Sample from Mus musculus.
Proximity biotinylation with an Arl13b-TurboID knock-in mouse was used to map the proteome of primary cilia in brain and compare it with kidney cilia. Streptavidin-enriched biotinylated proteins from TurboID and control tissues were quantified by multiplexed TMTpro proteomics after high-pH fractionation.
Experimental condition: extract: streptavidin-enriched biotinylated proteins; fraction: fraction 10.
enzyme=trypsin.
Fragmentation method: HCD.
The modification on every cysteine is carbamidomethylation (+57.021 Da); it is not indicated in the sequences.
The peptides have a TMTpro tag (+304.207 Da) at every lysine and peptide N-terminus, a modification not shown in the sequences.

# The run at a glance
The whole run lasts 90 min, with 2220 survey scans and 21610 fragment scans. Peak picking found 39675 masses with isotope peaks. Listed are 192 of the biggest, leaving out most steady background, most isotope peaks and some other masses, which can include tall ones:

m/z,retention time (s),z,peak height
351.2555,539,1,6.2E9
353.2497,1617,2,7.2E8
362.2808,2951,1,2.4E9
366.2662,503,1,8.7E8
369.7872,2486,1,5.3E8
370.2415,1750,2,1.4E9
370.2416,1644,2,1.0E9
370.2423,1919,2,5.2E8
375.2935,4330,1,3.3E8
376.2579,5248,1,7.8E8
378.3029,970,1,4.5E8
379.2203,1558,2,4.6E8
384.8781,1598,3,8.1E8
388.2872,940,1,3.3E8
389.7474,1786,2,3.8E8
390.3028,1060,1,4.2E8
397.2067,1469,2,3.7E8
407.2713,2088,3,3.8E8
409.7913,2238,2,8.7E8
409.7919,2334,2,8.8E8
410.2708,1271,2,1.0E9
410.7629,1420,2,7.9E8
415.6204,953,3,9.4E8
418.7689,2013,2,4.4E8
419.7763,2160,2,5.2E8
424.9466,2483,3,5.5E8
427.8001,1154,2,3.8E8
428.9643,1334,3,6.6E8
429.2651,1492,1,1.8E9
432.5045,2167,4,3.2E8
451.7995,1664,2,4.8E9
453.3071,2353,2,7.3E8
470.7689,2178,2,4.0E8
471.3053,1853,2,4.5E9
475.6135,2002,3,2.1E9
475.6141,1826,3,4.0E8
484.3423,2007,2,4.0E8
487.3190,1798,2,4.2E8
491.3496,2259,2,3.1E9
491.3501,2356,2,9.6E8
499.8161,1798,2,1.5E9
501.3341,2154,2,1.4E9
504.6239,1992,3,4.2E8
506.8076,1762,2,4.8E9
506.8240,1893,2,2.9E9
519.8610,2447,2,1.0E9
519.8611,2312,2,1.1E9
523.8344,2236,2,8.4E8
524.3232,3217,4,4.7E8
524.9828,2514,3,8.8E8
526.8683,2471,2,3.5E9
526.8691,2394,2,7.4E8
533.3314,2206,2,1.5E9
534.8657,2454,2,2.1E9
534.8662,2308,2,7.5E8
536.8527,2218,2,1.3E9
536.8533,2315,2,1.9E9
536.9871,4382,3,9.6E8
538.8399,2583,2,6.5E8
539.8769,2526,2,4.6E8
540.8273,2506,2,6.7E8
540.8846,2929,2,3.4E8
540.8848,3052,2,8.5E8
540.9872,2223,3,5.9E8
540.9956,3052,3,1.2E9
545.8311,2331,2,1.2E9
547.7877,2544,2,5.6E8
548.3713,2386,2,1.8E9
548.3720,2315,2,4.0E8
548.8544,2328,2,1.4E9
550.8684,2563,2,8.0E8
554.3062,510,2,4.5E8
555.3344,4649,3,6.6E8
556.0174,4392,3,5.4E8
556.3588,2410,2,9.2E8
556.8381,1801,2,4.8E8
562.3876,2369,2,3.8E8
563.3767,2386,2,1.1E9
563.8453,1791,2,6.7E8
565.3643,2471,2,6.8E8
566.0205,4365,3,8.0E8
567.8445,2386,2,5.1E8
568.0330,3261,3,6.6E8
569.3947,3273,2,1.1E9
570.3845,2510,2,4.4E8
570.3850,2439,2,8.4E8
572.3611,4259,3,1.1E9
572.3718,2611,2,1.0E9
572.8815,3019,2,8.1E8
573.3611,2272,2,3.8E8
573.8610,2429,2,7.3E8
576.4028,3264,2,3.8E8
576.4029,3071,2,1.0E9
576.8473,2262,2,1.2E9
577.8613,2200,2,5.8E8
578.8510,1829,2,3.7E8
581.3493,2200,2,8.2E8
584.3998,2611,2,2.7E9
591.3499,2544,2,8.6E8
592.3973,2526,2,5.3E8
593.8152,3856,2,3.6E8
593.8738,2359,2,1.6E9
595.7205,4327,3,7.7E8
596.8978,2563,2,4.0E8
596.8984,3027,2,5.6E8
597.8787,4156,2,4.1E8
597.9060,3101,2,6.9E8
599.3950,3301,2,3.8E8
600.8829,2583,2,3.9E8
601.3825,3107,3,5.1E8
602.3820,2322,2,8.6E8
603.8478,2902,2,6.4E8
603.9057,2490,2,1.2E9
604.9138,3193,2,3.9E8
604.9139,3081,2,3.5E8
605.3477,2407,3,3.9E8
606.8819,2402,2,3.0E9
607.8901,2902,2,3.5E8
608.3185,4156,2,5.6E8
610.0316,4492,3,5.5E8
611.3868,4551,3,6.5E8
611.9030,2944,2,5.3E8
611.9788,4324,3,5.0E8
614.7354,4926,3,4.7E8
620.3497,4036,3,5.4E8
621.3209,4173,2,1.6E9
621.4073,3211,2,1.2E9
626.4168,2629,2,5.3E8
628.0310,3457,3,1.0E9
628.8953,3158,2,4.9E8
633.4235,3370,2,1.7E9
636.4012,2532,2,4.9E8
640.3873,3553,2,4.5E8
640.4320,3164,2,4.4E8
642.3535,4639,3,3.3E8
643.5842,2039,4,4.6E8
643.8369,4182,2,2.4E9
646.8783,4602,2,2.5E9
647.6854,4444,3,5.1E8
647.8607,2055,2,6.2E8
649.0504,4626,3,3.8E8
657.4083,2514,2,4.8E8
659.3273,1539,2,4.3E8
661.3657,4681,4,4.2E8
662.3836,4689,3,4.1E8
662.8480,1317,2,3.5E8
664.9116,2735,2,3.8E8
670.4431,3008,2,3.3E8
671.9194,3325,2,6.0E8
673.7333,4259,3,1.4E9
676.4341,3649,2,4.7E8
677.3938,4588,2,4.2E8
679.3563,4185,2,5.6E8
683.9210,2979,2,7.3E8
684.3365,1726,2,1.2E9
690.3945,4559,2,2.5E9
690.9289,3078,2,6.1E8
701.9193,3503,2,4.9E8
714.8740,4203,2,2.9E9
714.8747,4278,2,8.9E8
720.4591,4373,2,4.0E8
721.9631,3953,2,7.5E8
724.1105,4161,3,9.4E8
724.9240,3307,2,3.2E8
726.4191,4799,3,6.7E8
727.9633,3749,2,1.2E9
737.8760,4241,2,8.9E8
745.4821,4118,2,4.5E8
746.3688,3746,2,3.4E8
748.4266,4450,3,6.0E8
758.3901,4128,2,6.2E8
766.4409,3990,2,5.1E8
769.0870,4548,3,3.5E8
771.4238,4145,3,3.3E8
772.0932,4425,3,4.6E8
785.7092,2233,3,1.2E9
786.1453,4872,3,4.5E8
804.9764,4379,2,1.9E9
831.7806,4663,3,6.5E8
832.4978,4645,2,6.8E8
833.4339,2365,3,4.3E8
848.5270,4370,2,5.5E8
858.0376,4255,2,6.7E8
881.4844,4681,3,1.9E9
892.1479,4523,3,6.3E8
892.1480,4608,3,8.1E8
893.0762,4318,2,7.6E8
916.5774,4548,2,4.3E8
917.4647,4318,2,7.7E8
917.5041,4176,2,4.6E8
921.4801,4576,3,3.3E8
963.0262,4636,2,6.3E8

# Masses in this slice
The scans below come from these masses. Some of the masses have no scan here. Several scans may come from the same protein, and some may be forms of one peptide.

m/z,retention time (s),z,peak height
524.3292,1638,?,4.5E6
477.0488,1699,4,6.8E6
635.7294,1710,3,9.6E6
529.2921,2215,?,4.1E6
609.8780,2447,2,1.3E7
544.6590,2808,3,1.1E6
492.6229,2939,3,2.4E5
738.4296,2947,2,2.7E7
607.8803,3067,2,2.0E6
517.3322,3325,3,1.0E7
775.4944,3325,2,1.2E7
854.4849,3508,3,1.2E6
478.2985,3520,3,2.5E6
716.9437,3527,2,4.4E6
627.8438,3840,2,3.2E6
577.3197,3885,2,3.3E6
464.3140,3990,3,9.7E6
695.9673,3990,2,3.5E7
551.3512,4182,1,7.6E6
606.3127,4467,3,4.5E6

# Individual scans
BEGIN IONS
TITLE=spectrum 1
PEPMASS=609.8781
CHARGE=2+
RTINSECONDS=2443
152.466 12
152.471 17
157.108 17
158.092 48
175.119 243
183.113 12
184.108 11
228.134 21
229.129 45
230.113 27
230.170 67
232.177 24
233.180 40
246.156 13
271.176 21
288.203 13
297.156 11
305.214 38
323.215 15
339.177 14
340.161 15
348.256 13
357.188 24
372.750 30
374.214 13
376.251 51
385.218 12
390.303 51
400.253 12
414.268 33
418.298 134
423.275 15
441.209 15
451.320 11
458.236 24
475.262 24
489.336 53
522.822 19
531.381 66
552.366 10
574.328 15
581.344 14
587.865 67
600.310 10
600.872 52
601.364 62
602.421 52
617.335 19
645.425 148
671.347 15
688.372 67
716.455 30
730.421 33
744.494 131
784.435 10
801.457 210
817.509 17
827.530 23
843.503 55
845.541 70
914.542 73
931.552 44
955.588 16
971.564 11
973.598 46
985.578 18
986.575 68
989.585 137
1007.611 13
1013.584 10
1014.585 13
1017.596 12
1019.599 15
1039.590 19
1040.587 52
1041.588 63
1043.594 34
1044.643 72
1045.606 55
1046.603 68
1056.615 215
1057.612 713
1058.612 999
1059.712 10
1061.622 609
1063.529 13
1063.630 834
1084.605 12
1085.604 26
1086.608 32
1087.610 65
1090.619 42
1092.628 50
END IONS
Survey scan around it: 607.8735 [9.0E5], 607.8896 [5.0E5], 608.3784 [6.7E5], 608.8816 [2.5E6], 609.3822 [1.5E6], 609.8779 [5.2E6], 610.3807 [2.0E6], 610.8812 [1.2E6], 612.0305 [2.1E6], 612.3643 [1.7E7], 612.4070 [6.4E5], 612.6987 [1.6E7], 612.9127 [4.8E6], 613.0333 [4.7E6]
Fragment assignments:
175.119,y1 +R
246.156,y2 +A
374.214,y3 +Q
475.262,y4 +T
574.328,y5 +V
688.372,y6 +N
801.457,y7 +L
418.298,b1 +I
531.381,b2 +L
645.425,b3 +N
744.494,b4 +V
845.541,b5 +T
973.598,b6 +Q
1044.643,b7 +A
157.108,y1-H2O
158.092,y1-NH3
229.129,y2-NH3
357.188,y3-NH3
458.236,y4-NH3
671.347,y6-NH3
784.435,y7-NH3
827.530,b5-H2O
955.588,b6-H2O
390.303,a1
600.872,p-H2O²⁺
601.364,p-NH3²⁺
305.214,intact tag
Candidate: ILNVTQAR
Conf.: 99%
Not ruled out: none close
Source protein: Transmembrane protein 126A (Tmem126a, Q9D8Y1)

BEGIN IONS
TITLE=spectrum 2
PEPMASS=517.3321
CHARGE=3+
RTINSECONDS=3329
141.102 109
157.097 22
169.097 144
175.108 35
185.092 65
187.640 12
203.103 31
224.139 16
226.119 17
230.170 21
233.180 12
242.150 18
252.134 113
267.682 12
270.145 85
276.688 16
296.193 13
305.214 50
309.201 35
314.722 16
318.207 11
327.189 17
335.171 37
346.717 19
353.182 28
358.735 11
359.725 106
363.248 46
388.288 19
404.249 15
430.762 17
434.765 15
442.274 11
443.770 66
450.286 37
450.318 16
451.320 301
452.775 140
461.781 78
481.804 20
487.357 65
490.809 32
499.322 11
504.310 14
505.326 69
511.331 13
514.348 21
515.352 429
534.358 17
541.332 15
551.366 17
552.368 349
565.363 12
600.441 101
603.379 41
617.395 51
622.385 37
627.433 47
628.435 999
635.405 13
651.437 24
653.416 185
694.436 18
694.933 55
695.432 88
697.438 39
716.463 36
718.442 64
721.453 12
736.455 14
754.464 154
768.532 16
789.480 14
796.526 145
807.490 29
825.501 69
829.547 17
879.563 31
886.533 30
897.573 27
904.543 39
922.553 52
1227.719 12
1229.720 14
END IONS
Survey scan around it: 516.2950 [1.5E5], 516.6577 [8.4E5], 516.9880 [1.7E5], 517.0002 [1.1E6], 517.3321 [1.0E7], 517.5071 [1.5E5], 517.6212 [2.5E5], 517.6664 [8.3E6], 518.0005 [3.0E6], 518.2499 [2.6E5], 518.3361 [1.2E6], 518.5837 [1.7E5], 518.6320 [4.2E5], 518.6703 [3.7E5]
Fragment assignments:
451.320,y1 +K
552.368,y2 +T
276.688,y2²⁺
653.416,y3 +T
754.464,y4 +T
825.501,y5 +A
922.553,y6 +P
461.781,y6²⁺
515.352,b2 +PL
628.435,b3 +L
796.526,b5 +PA
897.573,b6 +T
534.358,y2-H2O
267.682,y2-H2O²⁺
635.405,y3-H2O
318.207,y3-H2O²⁺
736.455,y4-H2O
807.490,y5-H2O
404.249,y5-H2O²⁺
904.543,y6-H2O
452.775,y6-H2O²⁺
879.563,b6-H2O
487.357,a2
600.441,a3
768.532,a5
511.331,p-H2O³⁺
141.102,internal PA-CO
169.097,internal PA
175.108,internal TT-CO
185.092,internal TT-H2O
203.103,internal TT
252.134,internal PAT-H2O
270.145,internal PAT
305.214,intact tag
Candidate: PLLPATTTK
Conf.: 99%
Not ruled out: none close
Source protein: PH and SEC7 domain-containing protein 3 (Psd3, Q2PFD7)

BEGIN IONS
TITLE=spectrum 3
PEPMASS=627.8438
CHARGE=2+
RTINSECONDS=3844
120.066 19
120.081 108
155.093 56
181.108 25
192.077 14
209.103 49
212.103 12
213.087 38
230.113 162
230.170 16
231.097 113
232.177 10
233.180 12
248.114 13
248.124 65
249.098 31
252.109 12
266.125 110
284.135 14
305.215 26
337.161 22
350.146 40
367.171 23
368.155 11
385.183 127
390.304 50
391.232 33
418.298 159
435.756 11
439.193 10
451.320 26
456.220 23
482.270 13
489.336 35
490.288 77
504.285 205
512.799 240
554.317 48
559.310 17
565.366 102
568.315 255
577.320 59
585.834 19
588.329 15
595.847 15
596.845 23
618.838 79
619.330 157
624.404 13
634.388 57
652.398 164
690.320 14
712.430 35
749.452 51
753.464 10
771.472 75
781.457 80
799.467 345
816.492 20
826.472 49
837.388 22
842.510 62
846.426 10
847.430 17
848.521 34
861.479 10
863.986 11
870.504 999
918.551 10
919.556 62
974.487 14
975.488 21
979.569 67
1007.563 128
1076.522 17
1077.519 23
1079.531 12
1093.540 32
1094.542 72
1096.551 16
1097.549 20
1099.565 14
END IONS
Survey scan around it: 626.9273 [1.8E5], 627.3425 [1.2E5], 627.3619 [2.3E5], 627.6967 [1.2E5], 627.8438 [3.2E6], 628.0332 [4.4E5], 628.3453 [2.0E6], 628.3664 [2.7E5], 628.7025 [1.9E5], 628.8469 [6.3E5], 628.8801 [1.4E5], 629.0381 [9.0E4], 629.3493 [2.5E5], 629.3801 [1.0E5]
Fragment assignments:
120.066,y1 +T
248.124,y2 +Q
385.183,y3 +H
456.220,y4 +A
690.320,y6 +SF
837.388,y7 +F
418.298,b1 +I
565.366,b2 +F
652.398,b3 +S
799.467,b4 +F
870.504,b5 +A
1007.563,b6 +H
504.285,b6²⁺
568.315,b7²⁺ +Q
230.113,y2-H2O
231.097,y2-NH3
367.171,y3-H2O
368.155,y3-NH3
439.193,y4-NH3
634.388,b3-H2O
781.457,b4-H2O
559.310,b7-H2O²⁺
390.304,a1
624.404,a3
771.472,a4
842.510,a5
979.569,a6
618.838,p-H2O²⁺
619.330,p-NH3²⁺
181.108,internal AH-CO
209.103,internal AH
266.125,internal HQ
337.161,internal AHQ
120.081,immonium F
305.215,intact tag
Candidate: IFSFAHQT
Conf.: 99%
Not ruled out: none close
Source protein: Vacuolar protein sorting-associated protein 35 (Vps35, Q9EQH3)

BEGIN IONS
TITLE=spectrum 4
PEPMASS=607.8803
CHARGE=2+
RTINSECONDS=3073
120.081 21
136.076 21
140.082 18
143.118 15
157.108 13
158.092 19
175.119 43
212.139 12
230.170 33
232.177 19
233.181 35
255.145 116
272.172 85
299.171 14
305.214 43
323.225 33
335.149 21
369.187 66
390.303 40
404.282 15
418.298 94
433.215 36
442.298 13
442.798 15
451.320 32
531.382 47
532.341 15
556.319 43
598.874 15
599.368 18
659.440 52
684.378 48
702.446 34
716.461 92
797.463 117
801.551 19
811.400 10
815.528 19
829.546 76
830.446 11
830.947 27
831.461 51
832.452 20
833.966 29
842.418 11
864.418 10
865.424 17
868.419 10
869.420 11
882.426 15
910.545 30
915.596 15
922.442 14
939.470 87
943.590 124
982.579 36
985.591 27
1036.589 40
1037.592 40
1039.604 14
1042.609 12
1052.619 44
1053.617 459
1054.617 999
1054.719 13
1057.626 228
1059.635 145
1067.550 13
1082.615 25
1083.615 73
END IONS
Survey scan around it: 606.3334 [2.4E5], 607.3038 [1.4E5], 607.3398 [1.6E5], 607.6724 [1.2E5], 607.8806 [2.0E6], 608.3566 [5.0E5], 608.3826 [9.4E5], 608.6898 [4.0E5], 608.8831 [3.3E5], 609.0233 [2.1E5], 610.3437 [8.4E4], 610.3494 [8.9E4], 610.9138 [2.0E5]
Fragment assignments:
175.119,y1 +R
272.172,y2 +P
556.319,y5 +GIN
684.378,y6 +Q
797.463,y7 +L
418.298,b1 +L
531.382,b2 +L
659.440,b3 +Q
716.461,b4 +G
829.546,b5 +I
943.590,b6 +N
157.108,y1-H2O
158.092,y1-NH3
255.145,y2-NH3
369.187,y3-NH3
390.303,a1
801.551,a5
915.596,a6
598.874,p-H2O²⁺
599.368,p-NH3²⁺
299.171,internal LQG
305.214,intact tag
Candidate: LLQGINPR
Conf.: 99%
Not ruled out: none close
Source protein: MKIAA0225 protein (Nup205, Q6ZQG1)

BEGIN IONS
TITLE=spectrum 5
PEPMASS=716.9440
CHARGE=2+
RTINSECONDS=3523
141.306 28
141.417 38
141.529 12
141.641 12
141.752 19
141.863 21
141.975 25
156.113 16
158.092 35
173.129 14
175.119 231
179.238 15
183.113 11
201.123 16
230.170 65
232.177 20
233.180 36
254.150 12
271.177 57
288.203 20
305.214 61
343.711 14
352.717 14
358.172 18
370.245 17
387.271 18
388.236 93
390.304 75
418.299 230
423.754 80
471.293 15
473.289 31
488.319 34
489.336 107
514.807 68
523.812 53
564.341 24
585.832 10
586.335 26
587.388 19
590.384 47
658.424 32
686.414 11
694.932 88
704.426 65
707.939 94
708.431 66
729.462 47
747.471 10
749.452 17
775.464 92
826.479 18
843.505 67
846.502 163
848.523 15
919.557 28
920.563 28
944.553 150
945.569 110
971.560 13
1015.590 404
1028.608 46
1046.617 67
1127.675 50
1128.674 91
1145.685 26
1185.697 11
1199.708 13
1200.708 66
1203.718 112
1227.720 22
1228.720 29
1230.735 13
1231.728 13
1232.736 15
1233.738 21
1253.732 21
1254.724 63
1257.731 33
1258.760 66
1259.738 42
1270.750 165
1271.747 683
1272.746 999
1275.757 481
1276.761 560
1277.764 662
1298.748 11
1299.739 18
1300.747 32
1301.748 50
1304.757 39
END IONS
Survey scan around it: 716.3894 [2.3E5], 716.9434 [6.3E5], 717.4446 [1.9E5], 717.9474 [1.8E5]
Fragment assignments:
175.119,y1 +R
288.203,y2 +L
387.271,y3 +V
488.319,y4 +T
587.388,y5 +V
658.424,y6 +A
729.462,y7 +A
843.505,y8 +N
944.553,y9 +T
1015.590,y10 +A
418.299,b1 +L
489.336,b2 +A
590.384,b3 +T
704.426,b4 +N
775.464,b5 +A
846.502,b6 +A
945.569,b7 +V
1046.617,b8 +T
1145.685,b9 +V
1258.760,b10 +L
158.092,y1-NH3
271.177,y2-NH3
370.245,y3-NH3
471.293,y4-NH3
826.479,y8-NH3
686.414,b4-H2O
1028.608,b8-H2O
1127.675,b9-H2O
390.304,a1
747.471,a5
707.939,p-H2O²⁺
708.431,p-NH3²⁺
358.172,internal ATNA
305.214,intact tag
Candidate: LATNAAVTVLR
Conf.: 99%
Not ruled out: none close
Source protein: T-complex protein 1 subunit theta (Cct8, P42932)

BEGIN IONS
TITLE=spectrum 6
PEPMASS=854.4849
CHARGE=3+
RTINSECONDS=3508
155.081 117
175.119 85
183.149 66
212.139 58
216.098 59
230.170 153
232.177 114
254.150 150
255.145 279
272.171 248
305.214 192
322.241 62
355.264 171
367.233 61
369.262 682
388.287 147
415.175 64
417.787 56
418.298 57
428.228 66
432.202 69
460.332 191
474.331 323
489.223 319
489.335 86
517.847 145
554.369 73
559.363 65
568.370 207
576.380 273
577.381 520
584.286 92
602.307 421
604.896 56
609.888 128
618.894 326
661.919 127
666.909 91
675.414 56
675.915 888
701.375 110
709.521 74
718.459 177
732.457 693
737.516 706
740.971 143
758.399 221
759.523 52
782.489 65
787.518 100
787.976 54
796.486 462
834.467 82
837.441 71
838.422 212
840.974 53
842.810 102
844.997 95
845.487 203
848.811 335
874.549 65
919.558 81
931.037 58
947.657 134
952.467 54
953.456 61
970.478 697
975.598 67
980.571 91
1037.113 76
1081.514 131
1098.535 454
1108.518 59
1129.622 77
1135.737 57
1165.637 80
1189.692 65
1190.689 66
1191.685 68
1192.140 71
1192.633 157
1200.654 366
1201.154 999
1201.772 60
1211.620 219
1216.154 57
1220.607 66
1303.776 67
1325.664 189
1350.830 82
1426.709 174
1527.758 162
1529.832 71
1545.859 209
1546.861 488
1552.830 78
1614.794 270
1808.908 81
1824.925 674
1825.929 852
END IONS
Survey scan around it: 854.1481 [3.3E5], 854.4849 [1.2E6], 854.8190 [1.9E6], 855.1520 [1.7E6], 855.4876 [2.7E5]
Fragment assignments:
175.119,y1 +R
272.171,y2 +P
432.202,y3 +C
489.223,y4 +G
602.307,y5 +L
701.375,y6 +V
758.399,y7 +G
428.228,y8²⁺ +P
970.478,y9 +D
1098.535,y10 +Q
1211.620,y11 +L
1325.664,y12 +N
1426.709,y13 +T
1527.758,y14 +T
1614.794,y15 +S
1824.925,y17 +PI
737.516,b1 +K
369.262,b1²⁺
417.787,b2²⁺ +P
947.657,b3 +I
474.331,b3²⁺
517.847,b4²⁺ +S
1135.737,b5 +T
568.370,b5²⁺
618.894,b6²⁺ +T
1350.830,b7 +N
675.915,b7²⁺
732.457,b8²⁺ +L
796.486,b9²⁺ +Q
931.037,b12²⁺ +DPG
980.571,b13²⁺ +V
1037.113,b14²⁺ +L
255.145,y2-NH3
415.175,y3-NH3
838.422,y8-NH3
952.467,y9-H2O
953.456,y9-NH3
1081.514,y10-NH3
559.363,b5-H2O²⁺
609.888,b6-H2O²⁺
666.909,b7-H2O²⁺
787.976,b9-NH3²⁺
844.997,b10-H2O²⁺
845.487,b10-NH3²⁺
709.521,a1
848.811,p-NH3³⁺
155.081,internal PG
216.098,internal TN
254.150,internal PGV
367.233,internal PGVL
584.286,internal PGVLGC
305.214,intact tag
1825.929,y17+i
Candidate: KPISTTNLQDPGVLGCPR
Conf.: 99%
Not ruled out: none close
Source protein: MKIAA0225 protein (Nup205, Q6ZQG1)

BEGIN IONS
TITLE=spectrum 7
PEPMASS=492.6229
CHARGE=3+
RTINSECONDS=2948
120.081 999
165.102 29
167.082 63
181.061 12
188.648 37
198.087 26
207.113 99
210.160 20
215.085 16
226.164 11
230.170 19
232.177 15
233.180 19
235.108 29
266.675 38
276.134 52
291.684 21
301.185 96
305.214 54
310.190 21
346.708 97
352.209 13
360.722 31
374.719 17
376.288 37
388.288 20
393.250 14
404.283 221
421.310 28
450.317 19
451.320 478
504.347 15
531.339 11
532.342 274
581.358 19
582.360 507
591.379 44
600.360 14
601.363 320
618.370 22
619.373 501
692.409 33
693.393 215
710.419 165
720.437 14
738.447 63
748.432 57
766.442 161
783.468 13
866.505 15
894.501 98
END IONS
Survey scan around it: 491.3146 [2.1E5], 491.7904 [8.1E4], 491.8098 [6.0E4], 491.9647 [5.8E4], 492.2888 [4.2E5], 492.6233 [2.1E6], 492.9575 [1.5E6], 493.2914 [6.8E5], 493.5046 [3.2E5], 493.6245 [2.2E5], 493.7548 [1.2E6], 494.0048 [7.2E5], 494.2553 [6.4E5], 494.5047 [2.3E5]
Fragment assignments:
451.320,y1 +K
226.164,y1²⁺
582.360,y2 +M
291.684,y2²⁺
710.419,y3 +Q
404.283,b1 +V
532.342,b2 +Q
619.373,b3 +S
766.442,b4 +F
894.501,b5 +Q
692.409,y3-H2O
693.393,y3-NH3
601.363,b3-H2O
748.432,b4-H2O
376.288,a1
504.347,a2
591.379,a3
738.447,a4
866.505,a5
207.113,internal SF-CO
235.108,internal SF
276.134,internal FQ
120.081,immonium F
305.214,intact tag
Candidate: VQSFQMK
Conf.: 99%
Not ruled out: none close
Source protein: Vacuolar protein sorting-associated protein 35 (Vps35, Q9EQH3)

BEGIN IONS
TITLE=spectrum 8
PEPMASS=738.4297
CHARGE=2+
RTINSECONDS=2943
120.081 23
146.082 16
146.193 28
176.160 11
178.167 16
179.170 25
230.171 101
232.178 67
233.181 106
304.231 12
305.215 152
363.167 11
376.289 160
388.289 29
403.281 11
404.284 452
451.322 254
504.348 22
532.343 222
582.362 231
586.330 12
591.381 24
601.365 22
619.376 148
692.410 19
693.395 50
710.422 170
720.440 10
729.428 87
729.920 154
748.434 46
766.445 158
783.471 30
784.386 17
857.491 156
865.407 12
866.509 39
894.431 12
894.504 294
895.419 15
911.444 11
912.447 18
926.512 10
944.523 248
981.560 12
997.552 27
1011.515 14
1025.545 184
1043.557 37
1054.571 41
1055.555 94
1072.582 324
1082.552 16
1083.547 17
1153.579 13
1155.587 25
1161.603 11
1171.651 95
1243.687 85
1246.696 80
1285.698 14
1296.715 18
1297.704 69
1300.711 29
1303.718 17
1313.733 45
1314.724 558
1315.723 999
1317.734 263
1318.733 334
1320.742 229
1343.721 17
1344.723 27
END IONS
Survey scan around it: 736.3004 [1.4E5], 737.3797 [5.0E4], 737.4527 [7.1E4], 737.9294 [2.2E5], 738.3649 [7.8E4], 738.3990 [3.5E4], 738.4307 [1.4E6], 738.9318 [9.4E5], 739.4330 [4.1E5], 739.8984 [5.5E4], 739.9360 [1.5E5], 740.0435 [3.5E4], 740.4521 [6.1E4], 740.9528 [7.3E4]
The same neutral mass as scan 7, in a different charge state and at about the same time. Shared peaks include that scan's b1, b2, b3, b4, b5, y1, y2 and y3.
Fragment assignments:
451.322,y1 +K
582.362,y2 +M
710.422,y3 +Q
857.491,y4 +F
944.523,y5 +S
1072.582,y6 +Q
404.284,b1 +V
532.343,b2 +Q
619.376,b3 +S
766.445,b4 +F
894.504,b5 +Q
1025.545,b6 +M
692.410,y3-H2O
693.395,y3-NH3
926.512,y5-H2O
1054.571,y6-H2O
1055.555,y6-NH3
601.365,b3-H2O
748.434,b4-H2O
376.289,a1
504.348,a2
591.381,a3
866.509,a5
997.552,a6
729.428,p-H2O²⁺
729.920,p-NH3²⁺
363.167,internal QSF
120.081,immonium F
305.215,intact tag
Candidate: VQSFQMK
Conf.: 99%
Not ruled out: none close
Source protein: Vacuolar protein sorting-associated protein 35 (Vps35, Q9EQH3)

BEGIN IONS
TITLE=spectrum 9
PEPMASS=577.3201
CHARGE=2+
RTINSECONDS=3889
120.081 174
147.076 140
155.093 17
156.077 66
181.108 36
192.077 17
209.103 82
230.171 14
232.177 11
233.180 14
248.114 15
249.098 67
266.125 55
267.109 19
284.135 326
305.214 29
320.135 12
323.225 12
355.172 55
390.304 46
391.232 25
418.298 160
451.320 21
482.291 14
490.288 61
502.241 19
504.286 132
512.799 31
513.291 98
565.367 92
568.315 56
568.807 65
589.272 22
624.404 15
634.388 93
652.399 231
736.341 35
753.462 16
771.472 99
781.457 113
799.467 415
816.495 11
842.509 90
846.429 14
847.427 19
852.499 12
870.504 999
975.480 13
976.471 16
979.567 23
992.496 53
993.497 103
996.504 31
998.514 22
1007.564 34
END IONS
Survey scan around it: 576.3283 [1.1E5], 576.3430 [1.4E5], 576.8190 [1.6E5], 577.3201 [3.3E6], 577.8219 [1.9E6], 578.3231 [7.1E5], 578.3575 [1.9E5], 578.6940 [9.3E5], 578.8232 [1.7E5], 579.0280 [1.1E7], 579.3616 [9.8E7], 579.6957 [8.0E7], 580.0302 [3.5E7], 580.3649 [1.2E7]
Compared with scan 3, the neutral mass is about 101.05 Da lighter. Recurring here: that scan's b1, b2, b3, b4, b5, b6 and b6²⁺. Shifted by that mass: scan 3's y2 to 147.076 (y1 here), y3 to 284.135 (y2 here), y4 to 355.172 (y3 here), y6 to 589.272 (y5 here), y7 to 736.341 (y6 here).
Fragment assignments:
147.076,y1 +Q
284.135,y2 +H
355.172,y3 +A
502.241,y4 +F
589.272,y5 +S
736.341,y6 +F
418.298,b1 +I
565.367,b2 +F
652.399,b3 +S
799.467,b4 +F
870.504,b5 +A
1007.564,b6 +H
504.286,b6²⁺
266.125,y2-H2O
267.109,y2-NH3
634.388,b3-H2O
781.457,b4-H2O
852.499,b5-H2O
390.304,a1
624.404,a3
771.472,a4
842.509,a5
979.567,a6
568.315,p-H2O²⁺
568.807,p-NH3²⁺
181.108,internal AH-CO
209.103,internal AH
120.081,immonium F
305.214,intact tag
Candidate: IFSFAHQ
Conf.: 99%
Not ruled out: none close
Source protein: Vacuolar protein sorting-associated protein 35 (Vps35, Q9EQH3)

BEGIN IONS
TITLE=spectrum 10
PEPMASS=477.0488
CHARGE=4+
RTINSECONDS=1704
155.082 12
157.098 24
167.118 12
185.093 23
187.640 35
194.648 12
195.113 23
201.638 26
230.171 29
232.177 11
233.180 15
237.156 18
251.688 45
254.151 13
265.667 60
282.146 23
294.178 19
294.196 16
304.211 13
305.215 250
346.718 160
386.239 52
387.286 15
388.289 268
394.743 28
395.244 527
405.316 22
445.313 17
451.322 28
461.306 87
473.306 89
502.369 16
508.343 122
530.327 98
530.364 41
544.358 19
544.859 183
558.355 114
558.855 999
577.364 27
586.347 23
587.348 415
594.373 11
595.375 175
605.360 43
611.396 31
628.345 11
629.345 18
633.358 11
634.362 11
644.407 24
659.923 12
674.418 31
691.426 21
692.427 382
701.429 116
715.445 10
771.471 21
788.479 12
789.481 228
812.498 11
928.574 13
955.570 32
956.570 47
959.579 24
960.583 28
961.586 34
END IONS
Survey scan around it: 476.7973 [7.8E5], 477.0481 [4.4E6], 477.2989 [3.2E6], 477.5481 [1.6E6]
Fragment assignments:
451.322,y1 +K
508.343,y2 +G
595.375,y3 +S
692.427,y4 +P
346.718,y4²⁺
789.481,y5 +P
395.244,y5²⁺
611.396,y6²⁺ +K
659.923,y7²⁺ +P
473.306,b2 +PA
530.327,b3 +G
587.348,b4 +G
558.855,b6²⁺ +PK
577.364,y3-H2O
674.418,y4-H2O
771.471,y5-H2O
386.239,y5-H2O²⁺
445.313,a2
155.082,internal GP
157.098,internal PS-CO
167.118,internal PP-CO
185.093,internal PS
195.113,internal PP
282.146,internal PPS
502.369,internal PK-CO
530.364,internal PK
644.407,internal GGPK
305.215,intact tag
Candidate: PAGGPKPPSGK
Conf.: 99%
Not ruled out: none close
Source protein: T-complex protein 1 subunit theta (Cct8, P42932)

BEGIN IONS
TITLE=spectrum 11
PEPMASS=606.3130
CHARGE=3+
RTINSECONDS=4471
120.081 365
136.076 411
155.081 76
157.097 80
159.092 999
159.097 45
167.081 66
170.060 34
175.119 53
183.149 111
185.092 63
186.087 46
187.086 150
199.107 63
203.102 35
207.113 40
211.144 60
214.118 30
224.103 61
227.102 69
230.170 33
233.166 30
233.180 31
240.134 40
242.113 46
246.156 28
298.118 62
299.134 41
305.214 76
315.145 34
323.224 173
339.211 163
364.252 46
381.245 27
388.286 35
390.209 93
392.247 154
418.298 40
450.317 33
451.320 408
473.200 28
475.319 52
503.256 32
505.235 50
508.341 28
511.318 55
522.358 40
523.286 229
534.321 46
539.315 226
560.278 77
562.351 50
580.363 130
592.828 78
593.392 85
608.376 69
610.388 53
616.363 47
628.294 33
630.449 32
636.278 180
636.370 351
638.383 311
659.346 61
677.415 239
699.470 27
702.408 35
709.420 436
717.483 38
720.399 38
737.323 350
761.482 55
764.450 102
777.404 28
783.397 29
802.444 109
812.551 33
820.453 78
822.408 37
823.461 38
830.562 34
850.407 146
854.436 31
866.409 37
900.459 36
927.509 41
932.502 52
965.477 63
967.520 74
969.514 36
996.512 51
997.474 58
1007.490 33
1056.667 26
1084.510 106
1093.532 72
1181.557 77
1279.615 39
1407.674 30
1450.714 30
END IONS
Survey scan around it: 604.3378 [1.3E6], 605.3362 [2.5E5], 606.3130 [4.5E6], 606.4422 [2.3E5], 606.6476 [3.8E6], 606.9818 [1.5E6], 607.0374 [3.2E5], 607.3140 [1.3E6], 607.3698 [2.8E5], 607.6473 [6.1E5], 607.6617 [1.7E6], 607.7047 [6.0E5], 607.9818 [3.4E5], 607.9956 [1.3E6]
Fragment assignments:
175.119,y1 +R
390.209,y3 +QS
505.235,y4 +D
636.278,y5 +M
737.323,y6 +T
850.407,y7 +I
997.474,y8 +F
1084.510,y9 +S
1181.557,y10 +P
392.247,b1 +S
523.286,b2 +M
636.370,b3 +I
820.453,b5 +PS
967.520,b6 +F
1407.674,y12-H2O
802.444,b5-H2O
364.252,a1
608.376,a3
120.081,immonium F
305.214,intact tag
Candidate: SMIPSFITMDQSR
Conf.: 99%
Not ruled out: none close
Source protein: Gamma-tubulin complex component 3 (Tubgcp3, P58854)

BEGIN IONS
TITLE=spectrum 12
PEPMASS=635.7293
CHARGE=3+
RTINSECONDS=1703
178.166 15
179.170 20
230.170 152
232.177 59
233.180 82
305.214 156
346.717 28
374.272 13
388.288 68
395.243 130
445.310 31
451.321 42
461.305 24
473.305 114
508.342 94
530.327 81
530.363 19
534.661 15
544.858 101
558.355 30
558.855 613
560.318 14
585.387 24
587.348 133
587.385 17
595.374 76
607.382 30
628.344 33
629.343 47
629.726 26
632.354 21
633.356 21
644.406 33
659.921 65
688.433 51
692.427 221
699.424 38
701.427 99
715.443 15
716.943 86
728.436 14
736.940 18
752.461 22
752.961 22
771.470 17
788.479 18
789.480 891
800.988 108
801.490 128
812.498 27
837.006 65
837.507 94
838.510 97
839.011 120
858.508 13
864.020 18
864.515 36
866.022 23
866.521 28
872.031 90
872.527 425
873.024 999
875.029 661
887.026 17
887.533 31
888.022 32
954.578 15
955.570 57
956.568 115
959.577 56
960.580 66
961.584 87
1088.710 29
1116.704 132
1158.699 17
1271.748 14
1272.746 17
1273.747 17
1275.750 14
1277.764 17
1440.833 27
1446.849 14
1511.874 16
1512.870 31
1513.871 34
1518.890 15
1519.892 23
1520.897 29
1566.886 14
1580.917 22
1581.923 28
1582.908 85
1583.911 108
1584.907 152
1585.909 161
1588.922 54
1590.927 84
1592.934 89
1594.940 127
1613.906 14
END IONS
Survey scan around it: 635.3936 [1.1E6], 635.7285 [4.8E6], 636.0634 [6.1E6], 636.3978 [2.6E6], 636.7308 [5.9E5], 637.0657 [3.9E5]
Same neutral mass as scan 10, in a different charge state and at about the same time. Shared peaks include scan 10's y1, y2, y3, y4, y4²⁺, y5, y5²⁺ and y7²⁺.
Fragment assignments:
451.321,y1 +K
508.342,y2 +G
595.374,y3 +S
692.427,y4 +P
346.717,y4²⁺
789.480,y5 +P
395.243,y5²⁺
659.921,y7²⁺ +PK
688.433,y8²⁺ +G
716.943,y9²⁺ +G
752.461,y10²⁺ +A
473.305,b2 +PA
530.327,b3 +G
587.348,b4 +G
1116.704,b6 +PK
558.855,b6²⁺
607.382,b7²⁺ +P
699.424,b9²⁺ +PS
771.470,y5-H2O
374.272,a1
445.310,a2
1088.710,a6
629.726,p-H2O³⁺
587.385,internal GPK
644.406,internal GGPK
305.214,intact tag
752.961,y10²⁺+i
Candidate: PAGGPKPPSGK
Conf.: 99%
Not ruled out: none close
Source protein: T-complex protein 1 subunit theta (Cct8, P42932)

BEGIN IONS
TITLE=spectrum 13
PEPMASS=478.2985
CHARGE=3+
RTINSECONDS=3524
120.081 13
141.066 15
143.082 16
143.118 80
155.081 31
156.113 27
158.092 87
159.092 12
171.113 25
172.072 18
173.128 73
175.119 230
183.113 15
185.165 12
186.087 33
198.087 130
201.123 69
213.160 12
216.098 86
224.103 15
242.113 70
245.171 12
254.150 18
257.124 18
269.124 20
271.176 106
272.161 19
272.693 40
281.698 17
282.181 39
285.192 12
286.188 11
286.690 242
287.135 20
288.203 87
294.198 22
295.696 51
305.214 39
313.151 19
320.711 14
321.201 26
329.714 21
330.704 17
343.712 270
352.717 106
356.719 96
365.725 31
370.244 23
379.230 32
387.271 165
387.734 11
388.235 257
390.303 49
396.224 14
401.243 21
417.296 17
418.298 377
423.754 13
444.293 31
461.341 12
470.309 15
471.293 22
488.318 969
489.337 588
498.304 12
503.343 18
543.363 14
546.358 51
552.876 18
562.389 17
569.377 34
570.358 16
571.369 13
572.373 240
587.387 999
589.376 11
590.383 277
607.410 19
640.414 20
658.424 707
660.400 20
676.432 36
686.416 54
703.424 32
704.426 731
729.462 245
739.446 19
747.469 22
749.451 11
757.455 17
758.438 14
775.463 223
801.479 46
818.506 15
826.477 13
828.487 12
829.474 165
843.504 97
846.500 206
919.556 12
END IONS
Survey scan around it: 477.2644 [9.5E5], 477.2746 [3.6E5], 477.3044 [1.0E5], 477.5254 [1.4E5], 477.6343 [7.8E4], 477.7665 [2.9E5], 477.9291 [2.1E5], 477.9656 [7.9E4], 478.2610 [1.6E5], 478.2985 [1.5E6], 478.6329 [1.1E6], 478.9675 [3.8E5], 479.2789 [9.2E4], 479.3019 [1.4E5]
The same neutral mass as scan 5, in a different charge state and at about the same time. The peaks in common include that scan's y1, y2, y3, y4, y5, y6, y7 and y8.
Fragment assignments:
175.119,y1 +R
288.203,y2 +L
387.271,y3 +V
488.318,y4 +T
587.387,y5 +V
294.198,y5²⁺
658.424,y6 +A
329.714,y6²⁺
729.462,y7 +A
843.504,y8 +N
418.298,b1 +L
489.337,b2 +A
590.383,b3 +T
704.426,b4 +N
775.463,b5 +A
846.500,b6 +A
158.092,y1-NH3
271.176,y2-NH3
370.244,y3-NH3
470.309,y4-H2O
471.293,y4-NH3
569.377,y5-H2O
570.358,y5-NH3
285.192,y5-H2O²⁺
640.414,y6-H2O
320.711,y6-H2O²⁺
321.201,y6-NH3²⁺
356.719,y7-NH3²⁺
826.477,y8-NH3
572.373,b3-H2O
686.416,b4-H2O
757.455,b5-H2O
758.438,b5-NH3
828.487,b6-H2O
829.474,b6-NH3
390.303,a1
461.341,a2
562.389,a3
676.432,a4
747.469,a5
818.506,a6
143.082,internal AA
143.118,internal AV-CO
171.113,internal AV
173.128,internal VT-CO
183.113,internal VT-H2O
185.165,internal VL-CO
186.087,internal NA
198.087,internal TN-H2O
201.123,internal VT
213.160,internal VL
216.098,internal TN
254.150,internal AVT-H2O
257.124,internal NAA
269.124,internal ATN-H2O
272.161,internal AVT
287.135,internal ATN
305.214,intact tag
Candidate: LATNAAVTVLR
Conf.: 99%
Not ruled out: none close
Source protein: T-complex protein 1 subunit theta (Cct8, P42932)

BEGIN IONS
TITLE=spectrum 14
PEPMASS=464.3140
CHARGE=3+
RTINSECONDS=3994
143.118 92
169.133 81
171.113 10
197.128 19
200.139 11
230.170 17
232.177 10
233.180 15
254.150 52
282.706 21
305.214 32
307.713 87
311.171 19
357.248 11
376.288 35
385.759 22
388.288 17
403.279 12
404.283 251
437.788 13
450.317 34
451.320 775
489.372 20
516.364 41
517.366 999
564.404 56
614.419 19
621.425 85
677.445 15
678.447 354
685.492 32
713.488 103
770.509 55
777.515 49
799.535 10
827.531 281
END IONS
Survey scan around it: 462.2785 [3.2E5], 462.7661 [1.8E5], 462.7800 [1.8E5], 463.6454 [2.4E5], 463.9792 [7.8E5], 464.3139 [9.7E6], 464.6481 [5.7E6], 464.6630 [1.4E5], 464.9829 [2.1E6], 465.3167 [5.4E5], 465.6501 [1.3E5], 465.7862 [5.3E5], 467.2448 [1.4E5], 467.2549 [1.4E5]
Fragment assignments:
451.320,y1 +K
564.404,y2 +I
282.706,y2²⁺
621.425,y3 +G
678.447,y4 +G
777.515,y5 +V
437.788,y6²⁺ +P
404.283,b1 +V
517.366,b2 +L
614.419,b3 +P
713.488,b4 +V
770.509,b5 +G
827.531,b6 +G
376.288,a1
489.372,a2
685.492,a4
799.535,a6
143.118,internal GI-CO
169.133,internal PV-CO
171.113,internal GI
197.128,internal PV
254.150,internal PVG
311.171,internal PVGG
305.214,intact tag
Candidate: VLPVGGIK
Conf.: 99%
Not ruled out: none close
Source protein: Lon protease homolog, mitochondrial (Lonp1, Q8CGK3) (or a close relative)

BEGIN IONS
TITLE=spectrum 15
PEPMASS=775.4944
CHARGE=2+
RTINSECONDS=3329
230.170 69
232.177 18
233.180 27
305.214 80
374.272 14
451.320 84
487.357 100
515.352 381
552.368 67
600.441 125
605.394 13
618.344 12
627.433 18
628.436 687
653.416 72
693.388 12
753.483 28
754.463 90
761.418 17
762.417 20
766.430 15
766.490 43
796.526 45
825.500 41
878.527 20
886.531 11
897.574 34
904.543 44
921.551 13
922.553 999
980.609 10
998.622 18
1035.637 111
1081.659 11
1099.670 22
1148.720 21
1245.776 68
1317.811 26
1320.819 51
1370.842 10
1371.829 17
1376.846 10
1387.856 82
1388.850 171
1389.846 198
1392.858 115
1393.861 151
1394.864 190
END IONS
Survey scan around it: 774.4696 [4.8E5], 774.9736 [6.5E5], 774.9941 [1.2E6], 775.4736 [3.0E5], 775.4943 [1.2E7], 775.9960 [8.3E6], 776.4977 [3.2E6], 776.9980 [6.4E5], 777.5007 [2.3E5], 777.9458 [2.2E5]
The same neutral mass as scan 2, in a different charge state and at about the same time. The peaks in common include scan 2's b5, b6, y1, y2, y3, y4, y5 and y6.
Fragment assignments:
451.320,y1 +K
552.368,y2 +T
653.416,y3 +T
754.463,y4 +T
825.500,y5 +A
922.553,y6 +P
1035.637,y7 +L
1148.720,y8 +L
515.352,b2 +PL
628.436,b3 +L
796.526,b5 +PA
897.574,b6 +T
998.622,b7 +T
1099.670,b8 +T
904.543,y6-H2O
980.609,b7-H2O
1081.659,b8-H2O
374.272,a1
487.357,a2
600.441,a3
766.490,p-H2O²⁺
305.214,intact tag
Candidate: PLLPATTTK
Conf.: 99%
Not ruled out: none close
Source protein: PH and SEC7 domain-containing protein 3 (Psd3, Q2PFD7)

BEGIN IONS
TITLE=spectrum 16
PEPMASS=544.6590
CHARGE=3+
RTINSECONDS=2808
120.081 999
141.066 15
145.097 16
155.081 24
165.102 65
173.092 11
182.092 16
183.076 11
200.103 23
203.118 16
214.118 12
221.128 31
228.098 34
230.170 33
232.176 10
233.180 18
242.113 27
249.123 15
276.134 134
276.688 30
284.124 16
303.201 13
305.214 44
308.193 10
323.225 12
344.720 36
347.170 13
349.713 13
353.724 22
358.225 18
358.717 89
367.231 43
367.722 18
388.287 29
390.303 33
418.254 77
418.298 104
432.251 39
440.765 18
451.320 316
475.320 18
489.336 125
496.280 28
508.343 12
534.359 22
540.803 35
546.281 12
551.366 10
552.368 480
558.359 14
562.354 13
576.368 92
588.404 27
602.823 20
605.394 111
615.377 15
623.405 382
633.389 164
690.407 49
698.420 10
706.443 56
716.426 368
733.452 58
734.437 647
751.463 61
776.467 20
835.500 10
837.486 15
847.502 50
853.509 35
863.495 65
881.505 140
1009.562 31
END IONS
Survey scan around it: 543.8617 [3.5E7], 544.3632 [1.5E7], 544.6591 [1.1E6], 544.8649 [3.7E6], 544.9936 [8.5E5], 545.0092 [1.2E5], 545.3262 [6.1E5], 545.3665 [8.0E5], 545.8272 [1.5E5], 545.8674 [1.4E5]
Fragment assignments:
451.320,y1 +K
552.368,y2 +T
276.688,y2²⁺
623.405,y3 +A
751.463,y4 +Q
418.298,b1 +I
489.336,b2 +A
576.368,b3 +S
633.389,b4 +G
734.437,b5 +T
881.505,b6 +F
1009.562,b7 +Q
534.359,y2-H2O
605.394,y3-H2O
303.201,y3-H2O²⁺
733.452,y4-H2O
367.231,y4-H2O²⁺
367.722,y4-NH3²⁺
440.765,y5-H2O²⁺
558.359,b3-H2O
615.377,b4-H2O
716.426,b5-H2O
863.495,b6-H2O
390.303,a1
706.443,a5
853.509,a6
145.097,internal AT-CO
155.081,internal AT-H2O
173.092,internal AT
200.103,internal QA
221.128,internal TF-CO
249.123,internal TF
276.134,internal FQ
347.170,internal FQA
120.081,immonium F
305.214,intact tag
Candidate: IASGTFQATK
Conf.: 99%
Not ruled out: none close
Source protein: PH and SEC7 domain-containing protein 3 (Psd3, Q2PFD7)

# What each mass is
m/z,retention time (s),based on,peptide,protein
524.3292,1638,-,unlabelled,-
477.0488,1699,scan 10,PAGGPKPPSGK,Cct8
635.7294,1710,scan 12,PAGGPKPPSGK,Cct8
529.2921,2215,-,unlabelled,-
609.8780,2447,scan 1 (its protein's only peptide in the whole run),ILNVTQAR,Tmem126a (rests on one peptide)
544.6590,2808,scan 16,IASGTFQATK,Psd3
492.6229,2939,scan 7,VQSFQMK,Vps35
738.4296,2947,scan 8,VQSFQMK,Vps35
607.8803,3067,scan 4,LLQGINPR,Nup205
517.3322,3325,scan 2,PLLPATTTK,Psd3
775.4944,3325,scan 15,PLLPATTTK,Psd3
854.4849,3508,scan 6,KPISTTNLQDPGVLGCPR,Nup205
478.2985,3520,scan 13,LATNAAVTVLR,Cct8
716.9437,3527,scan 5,LATNAAVTVLR,Cct8
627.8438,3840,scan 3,IFSFAHQT,Vps35
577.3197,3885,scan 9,IFSFAHQ,Vps35
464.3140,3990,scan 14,VLPVGGIK,Lonp1 (or a close relative)
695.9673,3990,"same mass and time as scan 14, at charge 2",VLPVGGIK,Lonp1 (or a close relative)
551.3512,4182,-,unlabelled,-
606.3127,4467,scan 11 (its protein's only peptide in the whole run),SMIPSFITMDQSR,Tubgcp3 (rests on one peptide)

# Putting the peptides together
- Scans 2, 15 and 16: 2 peptides of PH and SEC7 domain-containing protein 3 (Psd3, Q2PFD7). These scans cover residues 141-150 and 907-915 of its 1037 residues.
- Scans 3, 7, 8 and 9: 3 peptides of Vacuolar protein sorting-associated protein 35 (Vps35, Q9EQH3). These scans cover residues 25-31 and 560-567 of its 796 residues.
- Scans 4 and 6: 2 peptides of MKIAA0225 protein (Nup205, Q6ZQG1). These scans cover residues 941-948 and 1072-1089 of its 2067 residues.
- Scans 5, 10, 12 and 13: 2 peptides of T-complex protein 1 subunit theta (Cct8, P42932). These scans cover residues 510-520 and 529-539 of its 548 residues.